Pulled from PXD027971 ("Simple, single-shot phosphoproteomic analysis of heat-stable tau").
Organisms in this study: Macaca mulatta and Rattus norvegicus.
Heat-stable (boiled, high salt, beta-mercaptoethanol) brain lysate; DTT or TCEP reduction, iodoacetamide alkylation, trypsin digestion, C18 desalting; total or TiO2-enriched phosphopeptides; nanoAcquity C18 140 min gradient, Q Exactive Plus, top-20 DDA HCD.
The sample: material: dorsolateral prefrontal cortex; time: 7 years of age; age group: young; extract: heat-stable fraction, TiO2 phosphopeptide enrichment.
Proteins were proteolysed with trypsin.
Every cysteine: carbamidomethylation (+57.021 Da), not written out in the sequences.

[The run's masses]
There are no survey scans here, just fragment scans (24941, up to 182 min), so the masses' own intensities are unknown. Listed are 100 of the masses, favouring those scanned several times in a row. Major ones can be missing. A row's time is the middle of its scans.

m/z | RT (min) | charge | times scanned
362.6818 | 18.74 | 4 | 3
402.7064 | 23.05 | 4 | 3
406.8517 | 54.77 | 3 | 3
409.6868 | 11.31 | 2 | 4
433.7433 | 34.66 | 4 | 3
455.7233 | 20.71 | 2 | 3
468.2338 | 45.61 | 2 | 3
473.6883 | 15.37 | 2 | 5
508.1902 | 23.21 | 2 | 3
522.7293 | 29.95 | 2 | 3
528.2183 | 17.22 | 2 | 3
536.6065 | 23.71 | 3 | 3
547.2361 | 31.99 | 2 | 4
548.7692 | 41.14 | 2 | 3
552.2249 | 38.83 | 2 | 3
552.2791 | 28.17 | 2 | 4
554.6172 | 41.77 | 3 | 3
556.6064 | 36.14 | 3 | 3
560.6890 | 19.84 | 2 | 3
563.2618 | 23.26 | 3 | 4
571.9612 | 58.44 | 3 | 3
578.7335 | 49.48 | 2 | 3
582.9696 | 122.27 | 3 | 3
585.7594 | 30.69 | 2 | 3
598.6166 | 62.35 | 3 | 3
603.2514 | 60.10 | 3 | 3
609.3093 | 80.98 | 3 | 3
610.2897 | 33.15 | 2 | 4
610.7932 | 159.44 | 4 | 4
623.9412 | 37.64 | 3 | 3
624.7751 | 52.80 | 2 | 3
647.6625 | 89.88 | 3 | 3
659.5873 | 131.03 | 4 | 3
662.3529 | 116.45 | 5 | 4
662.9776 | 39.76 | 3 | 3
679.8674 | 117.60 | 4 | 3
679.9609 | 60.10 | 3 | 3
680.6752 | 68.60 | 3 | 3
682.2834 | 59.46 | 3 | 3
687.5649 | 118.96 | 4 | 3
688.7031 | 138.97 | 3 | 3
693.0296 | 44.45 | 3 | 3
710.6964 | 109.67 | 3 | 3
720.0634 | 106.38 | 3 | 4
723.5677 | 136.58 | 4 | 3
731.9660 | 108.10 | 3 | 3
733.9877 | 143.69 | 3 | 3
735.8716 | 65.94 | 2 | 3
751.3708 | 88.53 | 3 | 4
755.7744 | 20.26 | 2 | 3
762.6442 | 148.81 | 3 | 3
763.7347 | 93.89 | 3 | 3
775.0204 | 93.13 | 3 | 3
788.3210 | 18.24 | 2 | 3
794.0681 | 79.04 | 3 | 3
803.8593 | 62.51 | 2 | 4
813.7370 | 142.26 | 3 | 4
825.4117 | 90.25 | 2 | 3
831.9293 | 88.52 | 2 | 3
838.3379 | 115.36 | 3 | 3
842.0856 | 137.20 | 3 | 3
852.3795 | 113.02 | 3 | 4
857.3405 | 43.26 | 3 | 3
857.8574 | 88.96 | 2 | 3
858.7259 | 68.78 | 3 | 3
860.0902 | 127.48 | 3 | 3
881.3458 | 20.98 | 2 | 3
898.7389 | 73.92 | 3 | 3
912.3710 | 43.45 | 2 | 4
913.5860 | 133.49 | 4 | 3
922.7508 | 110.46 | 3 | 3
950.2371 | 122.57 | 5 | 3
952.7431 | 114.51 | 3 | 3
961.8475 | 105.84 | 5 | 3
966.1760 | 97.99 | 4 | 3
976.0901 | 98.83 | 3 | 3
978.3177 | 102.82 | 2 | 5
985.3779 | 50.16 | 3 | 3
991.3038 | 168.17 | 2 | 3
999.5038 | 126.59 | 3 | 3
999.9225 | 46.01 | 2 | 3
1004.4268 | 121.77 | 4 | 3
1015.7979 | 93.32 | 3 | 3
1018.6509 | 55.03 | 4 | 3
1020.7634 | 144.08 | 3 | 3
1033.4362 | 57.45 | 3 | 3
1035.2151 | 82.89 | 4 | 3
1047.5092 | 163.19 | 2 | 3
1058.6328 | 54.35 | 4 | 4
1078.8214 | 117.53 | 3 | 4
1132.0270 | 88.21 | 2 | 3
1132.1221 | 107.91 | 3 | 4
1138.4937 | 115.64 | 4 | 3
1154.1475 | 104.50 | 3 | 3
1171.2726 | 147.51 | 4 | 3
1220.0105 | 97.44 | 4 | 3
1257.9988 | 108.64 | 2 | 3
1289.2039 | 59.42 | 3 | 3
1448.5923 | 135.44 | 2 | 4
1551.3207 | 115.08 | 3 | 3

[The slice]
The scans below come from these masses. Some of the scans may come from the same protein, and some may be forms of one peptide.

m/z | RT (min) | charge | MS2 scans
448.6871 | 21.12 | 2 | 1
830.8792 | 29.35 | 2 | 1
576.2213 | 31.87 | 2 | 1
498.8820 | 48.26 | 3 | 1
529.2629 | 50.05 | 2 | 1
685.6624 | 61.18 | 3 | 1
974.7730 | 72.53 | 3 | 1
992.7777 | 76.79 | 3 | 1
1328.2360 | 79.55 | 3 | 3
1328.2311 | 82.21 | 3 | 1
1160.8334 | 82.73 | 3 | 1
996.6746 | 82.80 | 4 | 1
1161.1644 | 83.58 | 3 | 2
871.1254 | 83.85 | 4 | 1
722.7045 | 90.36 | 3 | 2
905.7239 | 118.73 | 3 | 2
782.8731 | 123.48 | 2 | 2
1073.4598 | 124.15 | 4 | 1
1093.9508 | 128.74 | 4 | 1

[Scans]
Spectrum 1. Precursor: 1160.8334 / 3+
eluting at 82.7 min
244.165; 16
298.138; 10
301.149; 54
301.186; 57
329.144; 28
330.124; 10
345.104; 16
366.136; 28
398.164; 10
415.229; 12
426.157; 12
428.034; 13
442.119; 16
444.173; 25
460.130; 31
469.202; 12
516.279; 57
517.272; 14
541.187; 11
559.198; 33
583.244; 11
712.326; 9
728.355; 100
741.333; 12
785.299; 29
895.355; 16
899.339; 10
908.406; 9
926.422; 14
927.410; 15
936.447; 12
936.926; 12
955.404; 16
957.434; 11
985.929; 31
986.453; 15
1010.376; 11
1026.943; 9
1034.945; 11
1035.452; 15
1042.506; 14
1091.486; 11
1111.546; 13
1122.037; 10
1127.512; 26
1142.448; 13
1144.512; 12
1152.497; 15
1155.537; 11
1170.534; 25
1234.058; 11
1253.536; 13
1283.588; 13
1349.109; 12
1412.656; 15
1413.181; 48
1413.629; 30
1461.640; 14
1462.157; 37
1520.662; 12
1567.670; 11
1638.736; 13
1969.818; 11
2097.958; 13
Best hit: GGDVDDPENQNSALVDTDASGGLTKES(+79.97)PDTNGPK (prob. 99%)
Protein: A kinase-anchoring proteins AKAP-5 and AKAP-12 calmodulin (CaM)-binding domain-containing protein (EGK_15252, G7MQ44)
Fragment assignments:
| m/z | ion |
|---|---|
| 728.36 | y7 |
| 301.19 | y3 |
| 516.28 | y5 |
| 301.15 | a4 |
| 559.20 | b6 |
| 785.30 | b8 |
| 329.14 | b4 |
| 1170.53 | y23++ |
| 444.17 | b5 |
| 895.36 | y8 |
| 244.17 | y2 |
| 1035.45 | y20++ M+1 |
| 1412.66 | y28-H3PO4++ |
| 1152.50 | y10 |
| 1461.64 | y28++ |
| 926.42 | y9-H3PO4 |
| 1042.51 | y21-H3PO4++ |
| 1638.74 | y16 |
| 1253.54 | y11 |
| 426.16 | b5-H2O |
| 936.45 | y19-H3PO4++ |
| 469.20 | internal PENQ |
| 415.23 | y4 |
| 1010.38 | b10-NH3 |
| 1969.82 | y19 |
| 1091.49 | y21++ |
| 541.19 | b6-H2O |
| 1567.67 | y15 |
| 583.24 | internal PENQN |
| 1034.95 | y20++ |
| 899.34 | b9 |
| 712.33 | y13++ |

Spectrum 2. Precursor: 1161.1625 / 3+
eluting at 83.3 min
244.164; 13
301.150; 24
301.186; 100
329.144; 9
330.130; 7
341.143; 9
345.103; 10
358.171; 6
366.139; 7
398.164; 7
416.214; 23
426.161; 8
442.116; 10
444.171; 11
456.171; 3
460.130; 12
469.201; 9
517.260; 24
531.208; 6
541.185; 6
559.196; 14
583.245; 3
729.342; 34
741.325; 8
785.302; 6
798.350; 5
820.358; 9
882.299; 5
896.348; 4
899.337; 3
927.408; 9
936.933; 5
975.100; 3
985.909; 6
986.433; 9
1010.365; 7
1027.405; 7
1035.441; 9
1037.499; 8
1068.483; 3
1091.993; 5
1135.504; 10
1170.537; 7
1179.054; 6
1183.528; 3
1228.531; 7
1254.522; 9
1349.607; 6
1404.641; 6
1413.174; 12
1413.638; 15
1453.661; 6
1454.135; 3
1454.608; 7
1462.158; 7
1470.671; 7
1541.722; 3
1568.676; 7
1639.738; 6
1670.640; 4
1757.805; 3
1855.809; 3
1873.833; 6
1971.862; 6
Against scan 1, the neutral mass is about 0.99 Da heavier. Shared peaks include scan 1's b4, b5, b6, b8, b9, y2 and y3. Shifted by that mass: that scan's y4 to 416.21, y5 to 517.26, y7 to 729.34, y11 to 1254.52, y15 to 1568.68.
Best hit: GGDVDDPENQNSALVDTDASGGLT(+79.97)KESPDTN(+0.98)GPK (prob. 90%)
Protein: A kinase-anchoring proteins AKAP-5 and AKAP-12 calmodulin (CaM)-binding domain-containing protein (EGK_15252, G7MQ44)
Fragment assignments:
| m/z | ion |
|---|---|
| 301.19 | y3 |
| 729.34 | y7 |
| 301.15 | a4 |
| 517.26 | y5 |
| 416.21 | y4 |
| 1413.64 | y27++ |
| 559.20 | b6 |
| 244.16 | y2 |
| 1413.17 | y28-H3PO4++ |
| 444.17 | b5 |
| 1035.44 | y20++ |
| 469.20 | internal PENQ |
| 341.14 | internal PEN |
| 1254.52 | y11 |
| 927.41 | y9-H2O |
| 820.36 | y16++ |
| 329.14 | b4 |
| 741.33 | y14++ |
| 426.16 | b5-H2O |
| 1462.16 | y28++ |
| 330.13 | internal DVD |
| 1470.67 | y29-H3PO4++ |
| 1568.68 | y15 |
| 1027.41 | b10 |
| 1010.37 | b10-NH3 |
| 1639.74 | y16 |
| 785.30 | b8 |
| 1453.66 | y28-NH3++ |
| 541.19 | b6-H2O |
| 1349.61 | y12-H2O |
| 985.91 | y19++ |
| 1179.05 | y24-H3PO4++ |
| 1404.64 | y27-H2O++ |
| 936.93 | y19-H3PO4++ |
| 798.35 | y8-H2O |
| 1091.99 | y21++ |
| 882.30 | b9-NH3 |
| 899.34 | b9 |
| 456.17 | internal DPEN |
| 583.25 | internal PENQN |
| 1541.72 | y16-H3PO4 |
| 1855.81 | y18 |
| 1757.81 | y18-H3PO4 |

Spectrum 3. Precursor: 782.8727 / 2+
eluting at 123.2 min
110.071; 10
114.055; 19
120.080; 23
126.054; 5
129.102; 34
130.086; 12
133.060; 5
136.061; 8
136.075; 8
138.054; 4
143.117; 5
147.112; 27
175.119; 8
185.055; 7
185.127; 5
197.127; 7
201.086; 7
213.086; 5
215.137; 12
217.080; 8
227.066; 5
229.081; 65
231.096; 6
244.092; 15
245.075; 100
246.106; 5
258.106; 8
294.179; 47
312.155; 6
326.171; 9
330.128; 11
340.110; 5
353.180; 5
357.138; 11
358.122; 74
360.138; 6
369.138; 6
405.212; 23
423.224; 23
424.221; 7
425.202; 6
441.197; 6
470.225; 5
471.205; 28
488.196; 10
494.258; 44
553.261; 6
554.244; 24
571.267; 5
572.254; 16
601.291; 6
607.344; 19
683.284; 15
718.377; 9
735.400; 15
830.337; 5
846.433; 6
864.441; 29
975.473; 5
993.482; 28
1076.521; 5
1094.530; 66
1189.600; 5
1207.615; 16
Best hit: no reliable match

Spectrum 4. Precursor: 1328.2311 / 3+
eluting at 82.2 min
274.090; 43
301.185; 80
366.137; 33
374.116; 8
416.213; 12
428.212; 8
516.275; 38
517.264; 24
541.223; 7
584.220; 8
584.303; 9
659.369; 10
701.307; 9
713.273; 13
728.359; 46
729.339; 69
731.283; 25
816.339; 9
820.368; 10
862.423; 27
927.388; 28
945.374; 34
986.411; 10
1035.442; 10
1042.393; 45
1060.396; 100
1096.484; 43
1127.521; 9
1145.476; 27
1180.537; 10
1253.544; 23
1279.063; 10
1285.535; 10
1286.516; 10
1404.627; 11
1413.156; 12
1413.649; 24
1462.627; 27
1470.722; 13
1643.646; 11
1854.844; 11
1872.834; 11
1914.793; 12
Relative to scan 2, this peptide measures about 501.21 Da heavier. Shared peaks include scan 2's y3, y4, y5, y7, y16++ and y20++. Shifted by that mass: scan 2's b5 to 945.37 (b9 here), b6 to 1060.40 (b10 here), b8 to 1286.52 (b12 here).
Best hit: EDEKGGDVDDPENQNSALVDTDASGGLT(+79.97)KESPDTN(+0.98)GPK (prob. 90%)
Protein: A kinase-anchoring proteins AKAP-5 and AKAP-12 calmodulin (CaM)-binding domain-containing protein (EGK_15252, G7MQ44)
Fragment assignments:
| m/z | ion |
|---|---|
| 1060.40 | b10 |
| 301.19 | y3 |
| 729.34 | y7 |
| 1042.39 | b10-H2O |
| 945.37 | b9 |
| 927.39 | y9-H2O |
| 731.28 | b7 |
| 1413.65 | y28-H3PO4++ M+1 |
| 517.26 | y5 |
| 713.27 | b7-H2O |
| 1470.72 | y15-H3PO4 |
| 416.21 | y4 |
| 1413.16 | y28-H3PO4++ |
| 1404.63 | y27-H2O++ |
| 1872.83 | y19-H3PO4 |
| 1286.52 | b12 |
| 1035.44 | y20++ |
| 820.37 | y16++ |
| 1127.52 | y22++ |
| 374.12 | b3 |
| 541.22 | b5-H2O |

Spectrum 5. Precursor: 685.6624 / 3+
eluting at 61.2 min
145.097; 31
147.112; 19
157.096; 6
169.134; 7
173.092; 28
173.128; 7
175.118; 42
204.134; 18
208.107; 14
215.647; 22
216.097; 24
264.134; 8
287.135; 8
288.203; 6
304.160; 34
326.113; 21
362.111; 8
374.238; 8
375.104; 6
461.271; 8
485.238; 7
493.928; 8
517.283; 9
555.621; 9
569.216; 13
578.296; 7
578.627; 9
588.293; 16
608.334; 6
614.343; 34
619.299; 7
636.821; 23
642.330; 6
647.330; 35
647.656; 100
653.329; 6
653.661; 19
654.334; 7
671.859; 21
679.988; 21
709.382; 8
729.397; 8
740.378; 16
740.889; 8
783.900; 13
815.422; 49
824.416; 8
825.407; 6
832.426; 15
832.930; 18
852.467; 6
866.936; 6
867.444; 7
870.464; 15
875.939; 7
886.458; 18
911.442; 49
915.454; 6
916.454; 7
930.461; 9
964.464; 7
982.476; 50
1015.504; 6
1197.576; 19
Best hit: unknown

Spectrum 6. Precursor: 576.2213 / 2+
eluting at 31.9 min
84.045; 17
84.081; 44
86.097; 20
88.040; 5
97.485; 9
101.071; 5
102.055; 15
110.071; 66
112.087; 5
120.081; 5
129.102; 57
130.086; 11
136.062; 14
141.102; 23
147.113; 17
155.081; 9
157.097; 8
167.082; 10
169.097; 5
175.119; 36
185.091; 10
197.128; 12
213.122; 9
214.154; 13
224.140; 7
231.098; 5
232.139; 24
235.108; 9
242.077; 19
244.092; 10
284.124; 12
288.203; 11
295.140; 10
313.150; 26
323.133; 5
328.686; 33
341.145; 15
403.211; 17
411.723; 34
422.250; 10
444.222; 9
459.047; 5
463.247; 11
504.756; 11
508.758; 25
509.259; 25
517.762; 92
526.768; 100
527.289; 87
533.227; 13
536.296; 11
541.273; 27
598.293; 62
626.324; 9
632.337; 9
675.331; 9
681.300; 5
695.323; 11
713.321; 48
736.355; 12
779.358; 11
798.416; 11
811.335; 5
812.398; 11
Best hit: GDS(+79.97)VDGPPDGR (prob. 99%)
Protein: CACN subunit beta associated regulatory protein (CBARP, A0A1D5QX20)
Fragment assignments:
| m/z | ion |
|---|---|
| 598.29 | y6 |
| 713.32 | y7 |
| 175.12 | y1 |
| 541.27 | y5 |
| 232.14 | y2 |
| 242.08 | b3-H3PO4 |
| 341.15 | b4-H3PO4 |
| 812.40 | y8 |
| 444.22 | y4 |
| 112.09 | imm. R-NH3 |
| 88.04 | imm. D |

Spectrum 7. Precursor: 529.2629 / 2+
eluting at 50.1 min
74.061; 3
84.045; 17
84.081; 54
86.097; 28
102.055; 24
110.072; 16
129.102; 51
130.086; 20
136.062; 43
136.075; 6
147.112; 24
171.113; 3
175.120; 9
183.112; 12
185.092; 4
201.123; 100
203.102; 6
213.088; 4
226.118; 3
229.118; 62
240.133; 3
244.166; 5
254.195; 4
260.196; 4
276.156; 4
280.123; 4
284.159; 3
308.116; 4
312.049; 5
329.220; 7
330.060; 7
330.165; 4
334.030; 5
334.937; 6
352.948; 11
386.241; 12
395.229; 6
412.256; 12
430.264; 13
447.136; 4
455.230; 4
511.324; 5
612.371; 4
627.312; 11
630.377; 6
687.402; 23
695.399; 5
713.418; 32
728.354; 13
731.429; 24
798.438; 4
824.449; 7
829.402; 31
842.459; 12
Best hit: VETTVTS(+79.97)LK (prob. 85%); alternatively VETTVT(+79.97)SLK (prob. 10%)
Protein: TPD52 like 1 (TPD52L1, A0A5F8APT0)
Fragment assignments for the first candidate:
| m/z | ion |
|---|---|
| 201.12 | a2 |
| 229.12 | b2 |
| 84.08 | imm. K-NH3 |
| 129.10 | y1-H2O |
| 829.40 | y7 |
| 86.10 | imm. L/I |
| 731.43 | y7-H3PO4 |
| 147.11 | y1 |
| 102.06 | imm. E |
| 130.09 | y1-NH3 |
| 84.05 | imm. E-H2O |
| 430.26 | y4-H3PO4 |
| 728.35 | y6 |
| 627.31 | y5 |
| 329.22 | y3-H3PO4 |
| 630.38 | y6-H3PO4 |
| 203.10 | internal TT |
| 330.17 | b3 |
| 260.20 | y2 |
| 185.09 | internal TT-H2O |

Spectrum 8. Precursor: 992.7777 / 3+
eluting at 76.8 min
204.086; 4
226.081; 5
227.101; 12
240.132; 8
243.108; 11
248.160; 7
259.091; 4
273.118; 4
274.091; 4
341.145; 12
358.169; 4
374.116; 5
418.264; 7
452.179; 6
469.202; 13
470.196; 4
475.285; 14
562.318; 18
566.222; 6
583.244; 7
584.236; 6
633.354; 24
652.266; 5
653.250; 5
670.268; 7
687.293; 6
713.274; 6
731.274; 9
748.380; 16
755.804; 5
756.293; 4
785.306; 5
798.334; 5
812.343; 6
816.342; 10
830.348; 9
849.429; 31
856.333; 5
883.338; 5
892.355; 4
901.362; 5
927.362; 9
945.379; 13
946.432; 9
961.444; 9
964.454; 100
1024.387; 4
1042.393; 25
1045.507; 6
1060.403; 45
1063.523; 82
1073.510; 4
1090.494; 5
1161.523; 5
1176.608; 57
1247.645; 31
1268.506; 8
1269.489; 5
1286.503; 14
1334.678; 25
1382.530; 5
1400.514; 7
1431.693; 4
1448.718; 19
Compared with scan 4, this peptide measures about 1006.36 Da lighter. Shared peaks include scan 4's b3, b9, b10 and b12.
Best hit: EDEKGGDVDDPENQNSALVDTDASGGLTK (prob. 99%)
Protein: A kinase-anchoring proteins AKAP-5 and AKAP-12 calmodulin (CaM)-binding domain-containing protein (EGK_15252, G7MQ44)
Fragment assignments:
| m/z | ion |
|---|---|
| 964.45 | y10 |
| 1063.52 | y11 |
| 1176.61 | y12 |
| 1060.40 | b10 |
| 849.43 | y9 |
| 1247.65 | y13 |
| 1042.39 | b10-H2O |
| 1334.68 | y14 |
| 633.35 | y7 |
| 1448.72 | y15 |
| 562.32 | y6 |
| 748.38 | y8 |
| 475.29 | y5 |
| 1286.50 | b12 |
| 469.20 | internal PENQ |
| 945.38 | b9 |
| 341.15 | internal PEN |
| 227.10 | internal PE |
| 243.11 | internal NQ |
| 830.35 | b8 |
| 927.36 | b9-H2O |
| 583.24 | internal PENQN |
| 418.26 | y4 |
| 248.16 | y2 |
| 1045.51 | y11-H2O |
| 812.34 | b8-H2O |
| 713.27 | b7-H2O |
| 856.33 | b16-H2O++ |
| 755.80 | b14-H2O++ |
| 374.12 | b3 |
| 1382.53 | b13-H2O |
| 1431.69 | y15-NH3 |
| 756.29 | b14-NH3++ |
| 358.17 | internal KGGD |
| 273.12 | internal NSA |

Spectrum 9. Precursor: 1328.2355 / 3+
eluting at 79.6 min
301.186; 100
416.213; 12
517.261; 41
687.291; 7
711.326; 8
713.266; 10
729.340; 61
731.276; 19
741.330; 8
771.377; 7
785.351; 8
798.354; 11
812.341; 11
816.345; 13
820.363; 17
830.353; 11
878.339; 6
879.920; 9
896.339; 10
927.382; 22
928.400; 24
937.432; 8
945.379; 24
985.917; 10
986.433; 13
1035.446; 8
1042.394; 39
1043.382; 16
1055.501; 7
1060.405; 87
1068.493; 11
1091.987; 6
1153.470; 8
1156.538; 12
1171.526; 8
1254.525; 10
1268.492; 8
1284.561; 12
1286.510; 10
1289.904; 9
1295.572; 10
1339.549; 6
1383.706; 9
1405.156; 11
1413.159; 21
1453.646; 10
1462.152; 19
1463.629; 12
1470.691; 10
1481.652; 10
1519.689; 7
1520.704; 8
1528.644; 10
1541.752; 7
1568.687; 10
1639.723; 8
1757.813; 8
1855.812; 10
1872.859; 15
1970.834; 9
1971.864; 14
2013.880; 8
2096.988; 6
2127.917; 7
Same precursor as scan 4, but 3 min earlier. A modification may sit on another residue here, which would move the fragments between the two sites. Recurring here: that scan's b10, b12, y3, y4, y5, y7, y16++ and y20++.
Best hit: EDEKGGDVDDPENQNSALVDTDAS(+79.97)GGLTKESPDTN(+0.98)GPK (prob. 90%)
Protein: A kinase-anchoring proteins AKAP-5 and AKAP-12 calmodulin (CaM)-binding domain-containing protein (EGK_15252, G7MQ44)
Fragment assignments:
| m/z | ion |
|---|---|
| 301.19 | y3 |
| 1060.41 | b10 |
| 729.34 | y7 |
| 517.26 | y5 |
| 1042.39 | b10-H2O |
| 945.38 | b9 |
| 928.40 | y18++ |
| 1413.16 | y28-H3PO4++ |
| 1462.15 | y28++ |
| 731.28 | b7 |
| 820.36 | y16++ |
| 1043.38 | b10-NH3 |
| 1872.86 | y19-H3PO4 |
| 1156.54 | y11-H2O |
| 416.21 | y4 |
| 830.35 | b8 |
| 798.35 | y8-H2O |
| 812.34 | b8-H2O |
| 1470.69 | y15-H3PO4 |
| 1286.51 | b12 |
| 1295.57 | prec-H3PO4+++ |
| 1568.69 | y15 |
| 1453.65 | y28-NH3++ |
| 985.92 | y19++ |
| 1855.81 | y18 |
| 713.27 | b7-H2O |
| 1970.83 | y19 |
| 1268.49 | b12-H2O |
| 711.33 | y7-H2O |
| 1035.45 | y20++ |
| 1639.72 | y16 |
| 1757.81 | y18-H3PO4 |
| 1541.75 | y16-H3PO4 |
| 2127.92 | b20 |
| 771.38 | y16-H3PO4++ |
| 1055.50 | y10-H2O |
| 1091.99 | y21++ |

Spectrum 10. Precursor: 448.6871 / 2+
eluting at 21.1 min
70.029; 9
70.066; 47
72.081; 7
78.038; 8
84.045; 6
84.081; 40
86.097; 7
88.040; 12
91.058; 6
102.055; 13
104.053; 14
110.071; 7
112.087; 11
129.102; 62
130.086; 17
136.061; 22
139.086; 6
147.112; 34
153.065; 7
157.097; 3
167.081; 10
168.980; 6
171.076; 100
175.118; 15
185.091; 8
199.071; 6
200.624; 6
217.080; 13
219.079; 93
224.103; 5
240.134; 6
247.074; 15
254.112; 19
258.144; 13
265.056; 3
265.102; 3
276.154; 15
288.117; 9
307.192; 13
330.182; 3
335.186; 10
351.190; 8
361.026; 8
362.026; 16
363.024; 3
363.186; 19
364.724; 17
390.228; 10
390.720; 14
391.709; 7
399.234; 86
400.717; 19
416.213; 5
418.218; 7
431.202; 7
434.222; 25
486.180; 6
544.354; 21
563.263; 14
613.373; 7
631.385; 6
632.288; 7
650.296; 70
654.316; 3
Best hit: DMSEASEK (prob. 99%)
Protein: A kinase-anchoring proteins AKAP-5 and AKAP-12 calmodulin (CaM)-binding domain-containing protein (EGK_15252, G7MQ44)
Fragment assignments:
| m/z | ion |
|---|---|
| 219.08 | a2 |
| 650.30 | y6 |
| 129.10 | y1-H2O |
| 84.08 | imm. K-NH3 |
| 147.11 | y1 |
| 434.22 | y4 |
| 363.19 | y3 |
| 130.09 | y1-NH3 |
| 276.15 | y2 |
| 247.07 | b2 |
| 104.05 | imm. M |
| 563.26 | y5 |
| 102.06 | imm. E |
| 258.14 | y2-H2O |
| 88.04 | a1 |
| 288.12 | internal SEA |
| 632.29 | y6-H2O |
| 84.05 | imm. E-H2O |
| 416.21 | y4-H2O |

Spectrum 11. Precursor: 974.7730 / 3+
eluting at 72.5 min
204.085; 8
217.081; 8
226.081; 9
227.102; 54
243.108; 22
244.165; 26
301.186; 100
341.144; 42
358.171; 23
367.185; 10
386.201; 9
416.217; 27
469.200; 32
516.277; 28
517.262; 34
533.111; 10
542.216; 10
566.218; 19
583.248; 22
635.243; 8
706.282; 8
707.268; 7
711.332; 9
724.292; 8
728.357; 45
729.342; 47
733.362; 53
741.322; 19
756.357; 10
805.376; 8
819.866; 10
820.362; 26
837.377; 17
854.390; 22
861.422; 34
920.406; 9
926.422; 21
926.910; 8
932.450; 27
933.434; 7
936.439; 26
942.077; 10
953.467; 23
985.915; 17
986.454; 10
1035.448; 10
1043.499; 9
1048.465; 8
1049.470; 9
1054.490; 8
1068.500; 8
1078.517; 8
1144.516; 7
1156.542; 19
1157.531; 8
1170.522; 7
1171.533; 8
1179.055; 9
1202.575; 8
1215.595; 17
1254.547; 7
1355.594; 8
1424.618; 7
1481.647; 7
Against scan 1, this peptide measures about 558.18 Da lighter. Recurring here: scan 1's y2, y3, y5, y7 and y23++.
Best hit: PENQNSALVDTDASGGLTKES(+79.97)PDTNGPK (prob. 90%)
Protein: A kinase-anchoring proteins AKAP-5 and AKAP-12 calmodulin (CaM)-binding domain-containing protein (EGK_15252, G7MQ44)
Fragment assignments:
| m/z | ion |
|---|---|
| 301.19 | y3 |
| 227.10 | b2 |
| 728.36 | y7 |
| 341.14 | b3 |
| 469.20 | b4 |
| 516.28 | y5 |
| 936.44 | b9-NH3 |
| 244.17 | y2 |
| 953.47 | b9 |
| 243.11 | internal NQ |
| 583.25 | b5 |
| 854.39 | b8 |
| 926.42 | y9-H3PO4 |
| 741.32 | b7 |
| 566.22 | b5-NH3 |
| 837.38 | b8-NH3 |
| 819.87 | y16++ |
| 711.33 | y7-NH3 |
| 386.20 | internal NSAL |
| 1068.50 | b10 |
| 724.29 | b7-NH3 |
| 1355.59 | b13 |
| 217.08 | internal DT |
| 1254.55 | b24++ |
| 1481.65 | b15-H2O |
| 1170.52 | y23++ |
| 1424.62 | b14-H2O |

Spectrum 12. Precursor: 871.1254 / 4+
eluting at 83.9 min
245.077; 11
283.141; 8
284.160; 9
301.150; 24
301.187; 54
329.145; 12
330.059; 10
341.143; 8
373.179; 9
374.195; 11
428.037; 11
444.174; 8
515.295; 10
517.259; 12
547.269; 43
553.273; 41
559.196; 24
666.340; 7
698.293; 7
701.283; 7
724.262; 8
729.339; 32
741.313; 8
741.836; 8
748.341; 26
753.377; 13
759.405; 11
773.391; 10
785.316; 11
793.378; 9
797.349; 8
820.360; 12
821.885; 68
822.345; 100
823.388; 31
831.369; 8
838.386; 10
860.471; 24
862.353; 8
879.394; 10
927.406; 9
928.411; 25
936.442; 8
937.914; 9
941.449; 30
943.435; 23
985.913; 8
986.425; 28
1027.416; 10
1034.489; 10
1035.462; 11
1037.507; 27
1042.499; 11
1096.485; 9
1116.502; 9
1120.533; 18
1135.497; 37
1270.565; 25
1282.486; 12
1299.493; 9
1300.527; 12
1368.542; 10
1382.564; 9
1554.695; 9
Best hit: GGDVDDPENQNSALVDT(+79.97)DASGGLTKESPDTN(+0.98)GPK (prob. 30%)
Protein: A kinase-anchoring proteins AKAP-5 and AKAP-12 calmodulin (CaM)-binding domain-containing protein (EGK_15252, G7MQ44), if the peptide is right
Fragment assignments:
| m/z | ion |
|---|---|
| 301.19 | y3 |
| 729.34 | y7 |
| 928.41 | y18++ |
| 301.15 | a4 |
| 559.20 | b6 |
| 517.26 | y5 |
| 329.15 | b4 |
| 1282.49 | b13-NH3 |
| 1035.46 | y20++ |
| 1368.54 | b27-NH3++ |
| 1027.42 | b10 |
| 927.41 | y9-H2O |
| 284.16 | y3-NH3 |
| 1299.49 | b13 |
| 985.91 | y19++ |
| 444.17 | b5 |
| 341.14 | internal PEN |

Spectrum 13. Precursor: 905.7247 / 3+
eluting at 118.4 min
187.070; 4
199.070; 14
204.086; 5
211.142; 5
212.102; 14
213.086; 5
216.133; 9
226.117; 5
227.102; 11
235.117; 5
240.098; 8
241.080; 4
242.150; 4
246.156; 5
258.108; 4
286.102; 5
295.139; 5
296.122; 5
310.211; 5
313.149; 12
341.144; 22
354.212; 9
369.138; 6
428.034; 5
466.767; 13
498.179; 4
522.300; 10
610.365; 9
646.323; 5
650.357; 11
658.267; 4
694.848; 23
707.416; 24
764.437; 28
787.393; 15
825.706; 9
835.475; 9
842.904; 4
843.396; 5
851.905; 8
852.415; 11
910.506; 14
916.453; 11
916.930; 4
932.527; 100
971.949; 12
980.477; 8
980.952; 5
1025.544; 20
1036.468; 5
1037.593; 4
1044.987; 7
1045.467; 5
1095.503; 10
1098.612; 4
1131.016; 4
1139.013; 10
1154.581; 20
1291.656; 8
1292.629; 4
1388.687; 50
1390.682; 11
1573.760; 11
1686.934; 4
Best hit: AAS(+79.97)ESTEQEEGGAPHEDFIQYIAR (prob. 95%); alternatively AASES(+79.97)TEQEEGGAPHEDFIQYIAR (prob. 5%)
Protein: CACN subunit beta associated regulatory protein (CBARP, A0A1D5QX20)
Fragment assignments for the first candidate:
| m/z | ion |
|---|---|
| 1388.69 | y11 |
| 694.85 | y11++ |
| 341.14 | b4-H3PO4 |
| 1154.58 | y9 |
| 1025.54 | y8 |
| 787.39 | y14++ |
| 910.51 | y7 |
| 212.10 | b3-H3PO4 |
| 971.95 | y17-NH3++ |
| 1573.76 | y14 |
| 650.36 | y5 |
| 1095.50 | y19++ |
| 1139.01 | y20++ |
| 522.30 | y4 |
| 980.48 | y17++ |
| 240.10 | internal EQ-H2O |
| 851.91 | y15++ |
| 1291.66 | y10 |
| 1044.99 | y18++ |
| 646.32 | y10++ |
| 235.12 | internal PH |
| 226.12 | internal GAP |
| 843.40 | y15-NH3++ |
| 1036.47 | y18-NH3++ |
| 246.16 | y2 |
| 258.11 | internal EQ |
| 187.07 | internal EG |
| 842.90 | y15-H2O++ |
| 658.27 | b7-H3PO4 |
| 242.15 | internal IQ |

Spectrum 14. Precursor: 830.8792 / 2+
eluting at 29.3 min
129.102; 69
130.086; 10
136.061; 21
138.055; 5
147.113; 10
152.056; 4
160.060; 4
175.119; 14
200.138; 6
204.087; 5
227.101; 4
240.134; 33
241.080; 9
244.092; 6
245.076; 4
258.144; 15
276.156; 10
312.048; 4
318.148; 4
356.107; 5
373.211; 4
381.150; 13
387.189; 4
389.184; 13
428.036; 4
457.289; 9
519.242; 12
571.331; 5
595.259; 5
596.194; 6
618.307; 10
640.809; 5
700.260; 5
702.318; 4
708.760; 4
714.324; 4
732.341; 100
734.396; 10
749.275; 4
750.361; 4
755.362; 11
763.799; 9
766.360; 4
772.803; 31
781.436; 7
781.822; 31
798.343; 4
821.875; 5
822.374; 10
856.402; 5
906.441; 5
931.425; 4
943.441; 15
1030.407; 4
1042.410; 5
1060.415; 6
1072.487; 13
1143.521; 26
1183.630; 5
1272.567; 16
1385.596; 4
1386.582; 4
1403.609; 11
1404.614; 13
Best hit: EKMEAESTHVNEEK (prob. 99%)
Protein: A kinase-anchoring proteins AKAP-5 and AKAP-12 calmodulin (CaM)-binding domain-containing protein (EGK_15252, G7MQ44)
Fragment assignments:
| m/z | ion |
|---|---|
| 129.10 | y1-H2O |
| 240.13 | b2-H2O |
| 1143.52 | y10 |
| 1272.57 | y11 |
| 258.14 | b2 |
| 943.44 | y8 |
| 389.18 | b3 |
| 1072.49 | y9 |
| 1404.61 | y12 M+1 |
| 519.24 | y4 |
| 1403.61 | y12 |
| 755.36 | y6 |
| 618.31 | y5 |
| 822.37 | prec-NH3++ |
| 147.11 | y1 |
| 276.16 | y2 |
| 130.09 | y1-NH3 |
| 856.40 | y7 |
| 821.88 | prec-H2O++ |
| 702.32 | y12++ |
| 766.36 | y13++ |
| 387.19 | y3-H2O |
| 1386.58 | y12-NH3 |
| 1385.60 | b12 |

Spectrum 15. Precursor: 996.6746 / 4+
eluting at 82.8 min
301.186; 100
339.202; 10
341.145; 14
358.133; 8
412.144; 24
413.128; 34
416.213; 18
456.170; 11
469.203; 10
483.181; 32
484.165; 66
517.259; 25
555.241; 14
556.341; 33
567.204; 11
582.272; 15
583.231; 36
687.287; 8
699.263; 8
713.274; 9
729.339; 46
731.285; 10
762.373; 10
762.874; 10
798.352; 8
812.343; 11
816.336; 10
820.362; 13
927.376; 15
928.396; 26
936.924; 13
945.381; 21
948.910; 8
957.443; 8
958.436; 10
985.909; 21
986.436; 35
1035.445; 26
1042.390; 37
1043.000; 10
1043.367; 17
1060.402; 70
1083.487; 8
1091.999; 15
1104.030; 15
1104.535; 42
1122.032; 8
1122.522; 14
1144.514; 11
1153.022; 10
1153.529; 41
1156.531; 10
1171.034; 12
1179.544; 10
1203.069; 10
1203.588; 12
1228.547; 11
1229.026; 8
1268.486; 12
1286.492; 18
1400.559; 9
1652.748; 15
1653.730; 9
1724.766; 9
Best hit: EDEKGGDVDDPENQNSALVDTDAS(+79.97)GGLTKESPDTN(+0.98)GPK with an M+1 precursor (prob. 90%)
Protein: A kinase-anchoring proteins AKAP-5 and AKAP-12 calmodulin (CaM)-binding domain-containing protein (EGK_15252, G7MQ44)
Fragment assignments:
| m/z | ion |
|---|---|
| 301.19 | y3 |
| 1060.40 | b10 |
| 729.34 | y7 |
| 1042.39 | b10-H2O |
| 583.23 | internal PDTN(+0.98)GP |
| 928.40 | y18++ |
| 1035.45 | y20++ |
| 517.26 | y5 |
| 985.91 | y19++ |
| 945.38 | b9 |
| 1286.49 | b12 |
| 416.21 | y4 |
| 1043.37 | b10-NH3 |
| 927.38 | b9-H2O |
| 1092.00 | y21++ |
| 341.15 | internal PEN |
| 936.92 | y19-H3PO4++ |
| 820.36 | y16++ |
| 1268.49 | b12-H2O |
| 1171.03 | y23++ |
| 812.34 | b8-H2O |
| 456.17 | internal DPEN |
| 469.20 | internal PENQ |
| 731.29 | b7 |
| 1156.53 | y11-H2O |
| 1043.00 | y21-H3PO4++ |
| 713.27 | b7-H2O |
| 1400.56 | b13 |
| 1122.03 | y23-H3PO4++ |
| 1083.49 | y21-NH3++ |
| 798.35 | y8-H2O |

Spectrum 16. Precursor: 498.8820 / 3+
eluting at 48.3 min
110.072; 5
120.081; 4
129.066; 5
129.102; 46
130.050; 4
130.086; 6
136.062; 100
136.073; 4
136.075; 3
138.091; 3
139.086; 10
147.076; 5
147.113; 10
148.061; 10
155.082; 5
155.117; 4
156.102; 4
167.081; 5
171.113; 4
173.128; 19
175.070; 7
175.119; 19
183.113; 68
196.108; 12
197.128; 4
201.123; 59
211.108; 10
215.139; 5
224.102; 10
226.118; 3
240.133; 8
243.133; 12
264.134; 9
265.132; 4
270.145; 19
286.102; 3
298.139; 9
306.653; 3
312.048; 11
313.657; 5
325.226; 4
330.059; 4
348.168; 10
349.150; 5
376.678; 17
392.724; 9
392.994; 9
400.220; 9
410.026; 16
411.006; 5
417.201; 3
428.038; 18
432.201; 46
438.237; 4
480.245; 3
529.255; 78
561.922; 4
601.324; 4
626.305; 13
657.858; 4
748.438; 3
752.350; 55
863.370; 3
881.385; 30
Best hit: EVSSLEGS(+79.97)PPPCR (prob. 99%)
Protein: A kinase-anchoring proteins AKAP-5 and AKAP-12 calmodulin (CaM)-binding domain-containing protein (EGK_15252, G7MQ44)
Fragment assignments:
| m/z | ion |
|---|---|
| 529.26 | y4 |
| 201.12 | a2 |
| 752.35 | y7-H3PO4 |
| 432.20 | y3 |
| 881.39 | y8-H3PO4 |
| 175.12 | y1 |
| 376.68 | y7-H3PO4++ |
| 626.31 | y5 |
| 348.17 | y6-H3PO4++ |
| 211.11 | b2-H2O |
| 298.14 | b3-H2O |
| 313.66 | y5++ |
| 265.13 | y4++ |

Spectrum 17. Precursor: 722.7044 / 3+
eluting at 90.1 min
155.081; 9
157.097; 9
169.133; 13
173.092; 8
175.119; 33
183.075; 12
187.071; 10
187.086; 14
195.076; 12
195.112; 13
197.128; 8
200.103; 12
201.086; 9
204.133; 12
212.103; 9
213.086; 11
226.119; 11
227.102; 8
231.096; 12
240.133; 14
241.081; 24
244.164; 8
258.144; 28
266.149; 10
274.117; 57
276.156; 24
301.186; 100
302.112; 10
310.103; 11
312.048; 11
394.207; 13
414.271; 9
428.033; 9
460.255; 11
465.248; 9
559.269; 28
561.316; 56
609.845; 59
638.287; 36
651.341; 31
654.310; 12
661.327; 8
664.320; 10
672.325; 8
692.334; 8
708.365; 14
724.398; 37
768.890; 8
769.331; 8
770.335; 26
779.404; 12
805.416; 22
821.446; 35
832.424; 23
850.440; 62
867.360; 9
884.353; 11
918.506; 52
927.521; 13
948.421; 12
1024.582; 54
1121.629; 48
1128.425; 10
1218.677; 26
Best hit: AQSVS(+79.97)PVQAPPPGGSAQLLPGK (prob. 75%); alternatively AQS(+79.97)VSPVQAPPPGGSAQLLPGK (prob. 15%)
Protein: Protein capicua homolog (CIC, A0A1D5R6C9)
Fragment assignments for the first candidate:
| m/z | ion |
|---|---|
| 301.19 | y3 |
| 850.44 | b9-H3PO4 |
| 609.85 | y13++ |
| 561.32 | y12++ |
| 1024.58 | y11 |
| 1121.63 | y12 |
| 651.34 | b7-H3PO4 |
| 1218.68 | y13 |
| 927.52 | y10 |
| 394.21 | internal QAPP |
| 204.13 | y2 |
| 779.40 | b8-H3PO4 |
| 200.10 | b2 |
| 948.42 | b9 |
| 183.08 | b2-NH3 |
| 266.15 | internal APP |
| 212.10 | internal PGG |
| 414.27 | y4 |

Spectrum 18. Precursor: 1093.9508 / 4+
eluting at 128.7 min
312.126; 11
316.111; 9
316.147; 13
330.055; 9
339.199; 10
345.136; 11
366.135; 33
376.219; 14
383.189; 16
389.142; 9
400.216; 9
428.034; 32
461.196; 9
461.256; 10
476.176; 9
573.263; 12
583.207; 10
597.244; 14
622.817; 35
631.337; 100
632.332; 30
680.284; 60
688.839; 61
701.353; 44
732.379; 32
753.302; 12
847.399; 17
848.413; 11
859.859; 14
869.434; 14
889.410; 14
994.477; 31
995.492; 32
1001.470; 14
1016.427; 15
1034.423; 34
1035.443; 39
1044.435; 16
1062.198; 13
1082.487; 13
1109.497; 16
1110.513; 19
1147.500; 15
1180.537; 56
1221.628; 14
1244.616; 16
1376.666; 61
Best hit: SQEMVMEQAIPPDSAET(+79.97)PTDSETDGST(+79.97)PVADFDTPGTTQK with an M+2 precursor (prob. 15%); alternatively SQEMVMEQAIPPDSAET(+79.97)PTDS(+79.97)ETDGSTPVADFDTPGTTQK with an M+2 precursor (prob. 10%); alternatively SQEMVMEQAIPPDS(+79.97)AET(+79.97)PTDSETDGSTPVADFDTPGTTQK with an M+2 precursor (prob. 10%); alternatively SQEMVMEQAIPPDSAET(+79.97)PTDSETDGS(+79.97)TPVADFDTPGTTQK with an M+2 precursor (prob. 5%)
Protein: A kinase-anchoring proteins AKAP-5 and AKAP-12 calmodulin (CaM)-binding domain-containing protein (EGK_15252, G7MQ44), if the peptide is right
Fragment assignments for the first candidate:
| m/z | ion |
|---|---|
| 631.34 | y6 |
| 1376.67 | y13 |
| 688.84 | y13++ |
| 1180.54 | y11 |
| 1034.42 | b9 |
| 732.38 | y7 |
| 994.48 | y9 |
| 847.40 | y8 |
| 383.19 | internal PVAD |
| 1109.50 | y10 |
| 1147.50 | b10 |
| 1016.43 | b9-H2O |
| 376.22 | y3 |
| 597.24 | internal PPDSAE |
| 345.14 | b3 |
| 476.18 | b4 |
| 461.20 | internal FDTP |
| 389.14 | internal QEM |

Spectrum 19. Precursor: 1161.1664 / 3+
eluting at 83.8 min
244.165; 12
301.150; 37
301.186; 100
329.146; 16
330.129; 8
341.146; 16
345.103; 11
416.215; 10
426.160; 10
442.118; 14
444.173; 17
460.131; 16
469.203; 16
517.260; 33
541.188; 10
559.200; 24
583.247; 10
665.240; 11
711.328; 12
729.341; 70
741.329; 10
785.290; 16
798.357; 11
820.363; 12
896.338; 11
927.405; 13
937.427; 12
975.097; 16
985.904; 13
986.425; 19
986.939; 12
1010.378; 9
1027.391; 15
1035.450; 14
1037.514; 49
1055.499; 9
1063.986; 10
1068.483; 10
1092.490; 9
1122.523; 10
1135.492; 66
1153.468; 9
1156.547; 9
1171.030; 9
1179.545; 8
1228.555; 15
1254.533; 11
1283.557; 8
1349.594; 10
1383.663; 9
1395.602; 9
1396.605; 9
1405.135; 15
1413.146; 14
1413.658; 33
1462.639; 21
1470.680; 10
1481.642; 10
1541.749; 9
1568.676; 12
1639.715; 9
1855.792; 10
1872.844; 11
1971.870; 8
The same precursor as scan 2. A modification may sit on another residue here, which would move the fragments between the two sites. Recurring here: that scan's y2, y3, y4, y5, y7, y18, y19++ and y20++.
Best hit: GGDVDDPENQNSALVDT(+79.97)DASGGLTKESPDTN(+0.98)GPK (prob. 90%)
Protein: A kinase-anchoring proteins AKAP-5 and AKAP-12 calmodulin (CaM)-binding domain-containing protein (EGK_15252, G7MQ44)
Fragment assignments:
| m/z | ion |
|---|---|
| 301.19 | y3 |
| 729.34 | y7 |
| 301.15 | a4 |
| 1413.66 | y28-H3PO4++ M+1 |
| 517.26 | y5 |
| 559.20 | b6 |
| 444.17 | b5 |
| 341.15 | internal PEN |
| 329.15 | b4 |
| 469.20 | internal PENQ |
| 785.29 | b8 |
| 1027.39 | b10 |
| 1413.15 | y28-H3PO4++ |
| 1035.45 | y20++ |
| 927.41 | y9-H2O |
| 985.90 | y19++ |
| 711.33 | y7-H2O |
| 1568.68 | y30-NH3++ |
| 244.17 | y2 |
| 1872.84 | y19-H3PO4 |
| 798.36 | y8-H2O |
| 1855.79 | y18 |
| 541.19 | b6-H2O |
| 583.25 | internal PENQN |
| 426.16 | b5-H2O |
| 416.22 | y4 |
| 1470.68 | y15-H2O |
| 1010.38 | b10-NH3 |
| 1055.50 | y10-H2O |
| 1156.55 | y11-H2O |
| 1541.75 | y16-H2O |
| 1171.03 | y23++ |
| 1383.66 | y14-H2O |
| 1283.56 | y25-NH3++ |
| 330.13 | internal DVD |

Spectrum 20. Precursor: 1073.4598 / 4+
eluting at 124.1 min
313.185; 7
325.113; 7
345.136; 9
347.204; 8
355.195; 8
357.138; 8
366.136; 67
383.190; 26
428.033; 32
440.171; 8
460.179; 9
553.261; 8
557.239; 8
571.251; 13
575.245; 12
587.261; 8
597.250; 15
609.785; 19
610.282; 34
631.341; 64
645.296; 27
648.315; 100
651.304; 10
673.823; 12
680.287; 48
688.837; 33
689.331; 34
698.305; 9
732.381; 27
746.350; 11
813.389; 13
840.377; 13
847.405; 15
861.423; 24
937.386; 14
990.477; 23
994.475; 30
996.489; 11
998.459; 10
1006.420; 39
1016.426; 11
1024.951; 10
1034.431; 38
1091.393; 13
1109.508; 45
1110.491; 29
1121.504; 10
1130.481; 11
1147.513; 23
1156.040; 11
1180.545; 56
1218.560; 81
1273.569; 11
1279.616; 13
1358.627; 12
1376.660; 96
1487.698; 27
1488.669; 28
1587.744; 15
Best hit: SQEMVMEQAIPPDSAET(+79.97)PTDSETDGSTPVADFDTPGTTQK (prob. 30%); alternatively SQEMVMEQAIPPDS(+79.97)AETPTDSETDGSTPVADFDTPGTTQK (prob. 15%); alternatively SQEMVMEQAIPPDSAETPTDS(+79.97)ETDGSTPVADFDTPGTTQK (prob. 10%); alternatively SQEMVMEQAIPPDSAETPTDSETDGST(+79.97)PVADFDTPGTTQK (prob. 10%)
Protein: A kinase-anchoring proteins AKAP-5 and AKAP-12 calmodulin (CaM)-binding domain-containing protein (EGK_15252, G7MQ44), if the peptide is right
Fragment assignments for the first candidate:
| m/z | ion |
|---|---|
| 1376.66 | y13 |
| 631.34 | y6 |
| 1180.55 | y11 |
| 1109.51 | y10 |
| 1034.43 | b9 |
| 688.84 | y13++ |
| 994.48 | y9 |
| 732.38 | y7 |
| 383.19 | internal PVAD |
| 1147.51 | b10 |
| 597.25 | internal PPDSAE |
| 847.41 | y8 |
| 1279.62 | y12 |
| 575.25 | b5 |
| 1016.43 | b9-H2O |
| 1130.48 | b10-NH3 |
| 345.14 | b3 |
| 557.24 | b5-H2O |
| 313.19 | internal QAI |

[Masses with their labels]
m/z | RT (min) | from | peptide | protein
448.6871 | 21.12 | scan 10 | DMSEASEK | A kinase-anchoring proteins AKAP-5 and AKAP-12 calmodulin (CaM)-binding domain-containing protein (G7MQ44)
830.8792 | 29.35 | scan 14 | EKMEAESTHVNEEK | A kinase-anchoring proteins AKAP-5 and AKAP-12 calmodulin (CaM)-binding domain-containing protein (G7MQ44)
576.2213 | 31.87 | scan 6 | GDS(+79.97)VDGPPDGR | CBARP
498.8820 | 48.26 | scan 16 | EVSSLEGS(+79.97)PPPCR | A kinase-anchoring proteins AKAP-5 and AKAP-12 calmodulin (CaM)-binding domain-containing protein (G7MQ44)
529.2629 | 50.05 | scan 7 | VETTVTS(+79.97)LK (site uncertain) | TPD52L1
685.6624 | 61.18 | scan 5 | not assigned | -
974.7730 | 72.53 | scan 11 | PENQNSALVDTDASGGLTKES(+79.97)PDTNGPK | A kinase-anchoring proteins AKAP-5 and AKAP-12 calmodulin (CaM)-binding domain-containing protein (G7MQ44)
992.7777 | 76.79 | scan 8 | EDEKGGDVDDPENQNSALVDTDASGGLTK | A kinase-anchoring proteins AKAP-5 and AKAP-12 calmodulin (CaM)-binding domain-containing protein (G7MQ44)
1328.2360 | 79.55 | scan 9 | EDEKGGDVDDPENQNSALVDTDAS(+79.97)GGLTKESPDTN(+0.98)GPK | A kinase-anchoring proteins AKAP-5 and AKAP-12 calmodulin (CaM)-binding domain-containing protein (G7MQ44)
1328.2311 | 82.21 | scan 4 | EDEKGGDVDDPENQNSALVDTDASGGLT(+79.97)KESPDTN(+0.98)GPK | A kinase-anchoring proteins AKAP-5 and AKAP-12 calmodulin (CaM)-binding domain-containing protein (G7MQ44)
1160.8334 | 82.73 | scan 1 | GGDVDDPENQNSALVDTDASGGLTKES(+79.97)PDTNGPK | A kinase-anchoring proteins AKAP-5 and AKAP-12 calmodulin (CaM)-binding domain-containing protein (G7MQ44)
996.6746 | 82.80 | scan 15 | EDEKGGDVDDPENQNSALVDTDAS(+79.97)GGLTKESPDTN(+0.98)GPK with an M+1 precursor | A kinase-anchoring proteins AKAP-5 and AKAP-12 calmodulin (CaM)-binding domain-containing protein (G7MQ44)
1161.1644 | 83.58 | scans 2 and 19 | GGDVDDPENQNSALVDTDASGGLT(+79.97)KESPDTN(+0.98)GPK | A kinase-anchoring proteins AKAP-5 and AKAP-12 calmodulin (CaM)-binding domain-containing protein (G7MQ44)
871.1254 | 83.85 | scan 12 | GGDVDDPENQNSALVDT(+79.97)DASGGLTKESPDTN(+0.98)GPK (only a guess) | A kinase-anchoring proteins AKAP-5 and AKAP-12 calmodulin (CaM)-binding domain-containing protein (G7MQ44), if the peptide is right
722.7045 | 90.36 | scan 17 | AQSVS(+79.97)PVQAPPPGGSAQLLPGK (site uncertain) | CIC
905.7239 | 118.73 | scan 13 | AAS(+79.97)ESTEQEEGGAPHEDFIQYIAR (site uncertain) | CBARP
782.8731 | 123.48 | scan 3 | not assigned | -
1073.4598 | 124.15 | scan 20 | SQEMVMEQAIPPDSAET(+79.97)PTDSETDGSTPVADFDTPGTTQK (only a guess) | A kinase-anchoring proteins AKAP-5 and AKAP-12 calmodulin (CaM)-binding domain-containing protein (G7MQ44), if the peptide is right
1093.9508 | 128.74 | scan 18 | SQEMVMEQAIPPDSAET(+79.97)PTDSETDGST(+79.97)PVADFDTPGTTQK with an M+2 precursor (only a guess) | A kinase-anchoring proteins AKAP-5 and AKAP-12 calmodulin (CaM)-binding domain-containing protein (G7MQ44), if the peptide is right

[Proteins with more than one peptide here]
- Scans 1, 2, 4, 8, 9, 10, 11, 14, 15, 16 and 19: 7 peptides of A kinase-anchoring proteins AKAP-5 and AKAP-12 calmodulin (CaM)-binding domain-containing protein (EGK_15252, G7MQ44). These scans cover residues 1290-1303, 1334-1346, 1580-1587 and 1644-1681 of its 1729 residues. Scans 12, 18 and 20 may belong here too.
- Scans 6 and 13: 2 peptides of CACN subunit beta associated regulatory protein (CBARP, A0A1D5QX20). These scans cover residues 389-412 and 666-676 of its 752 residues.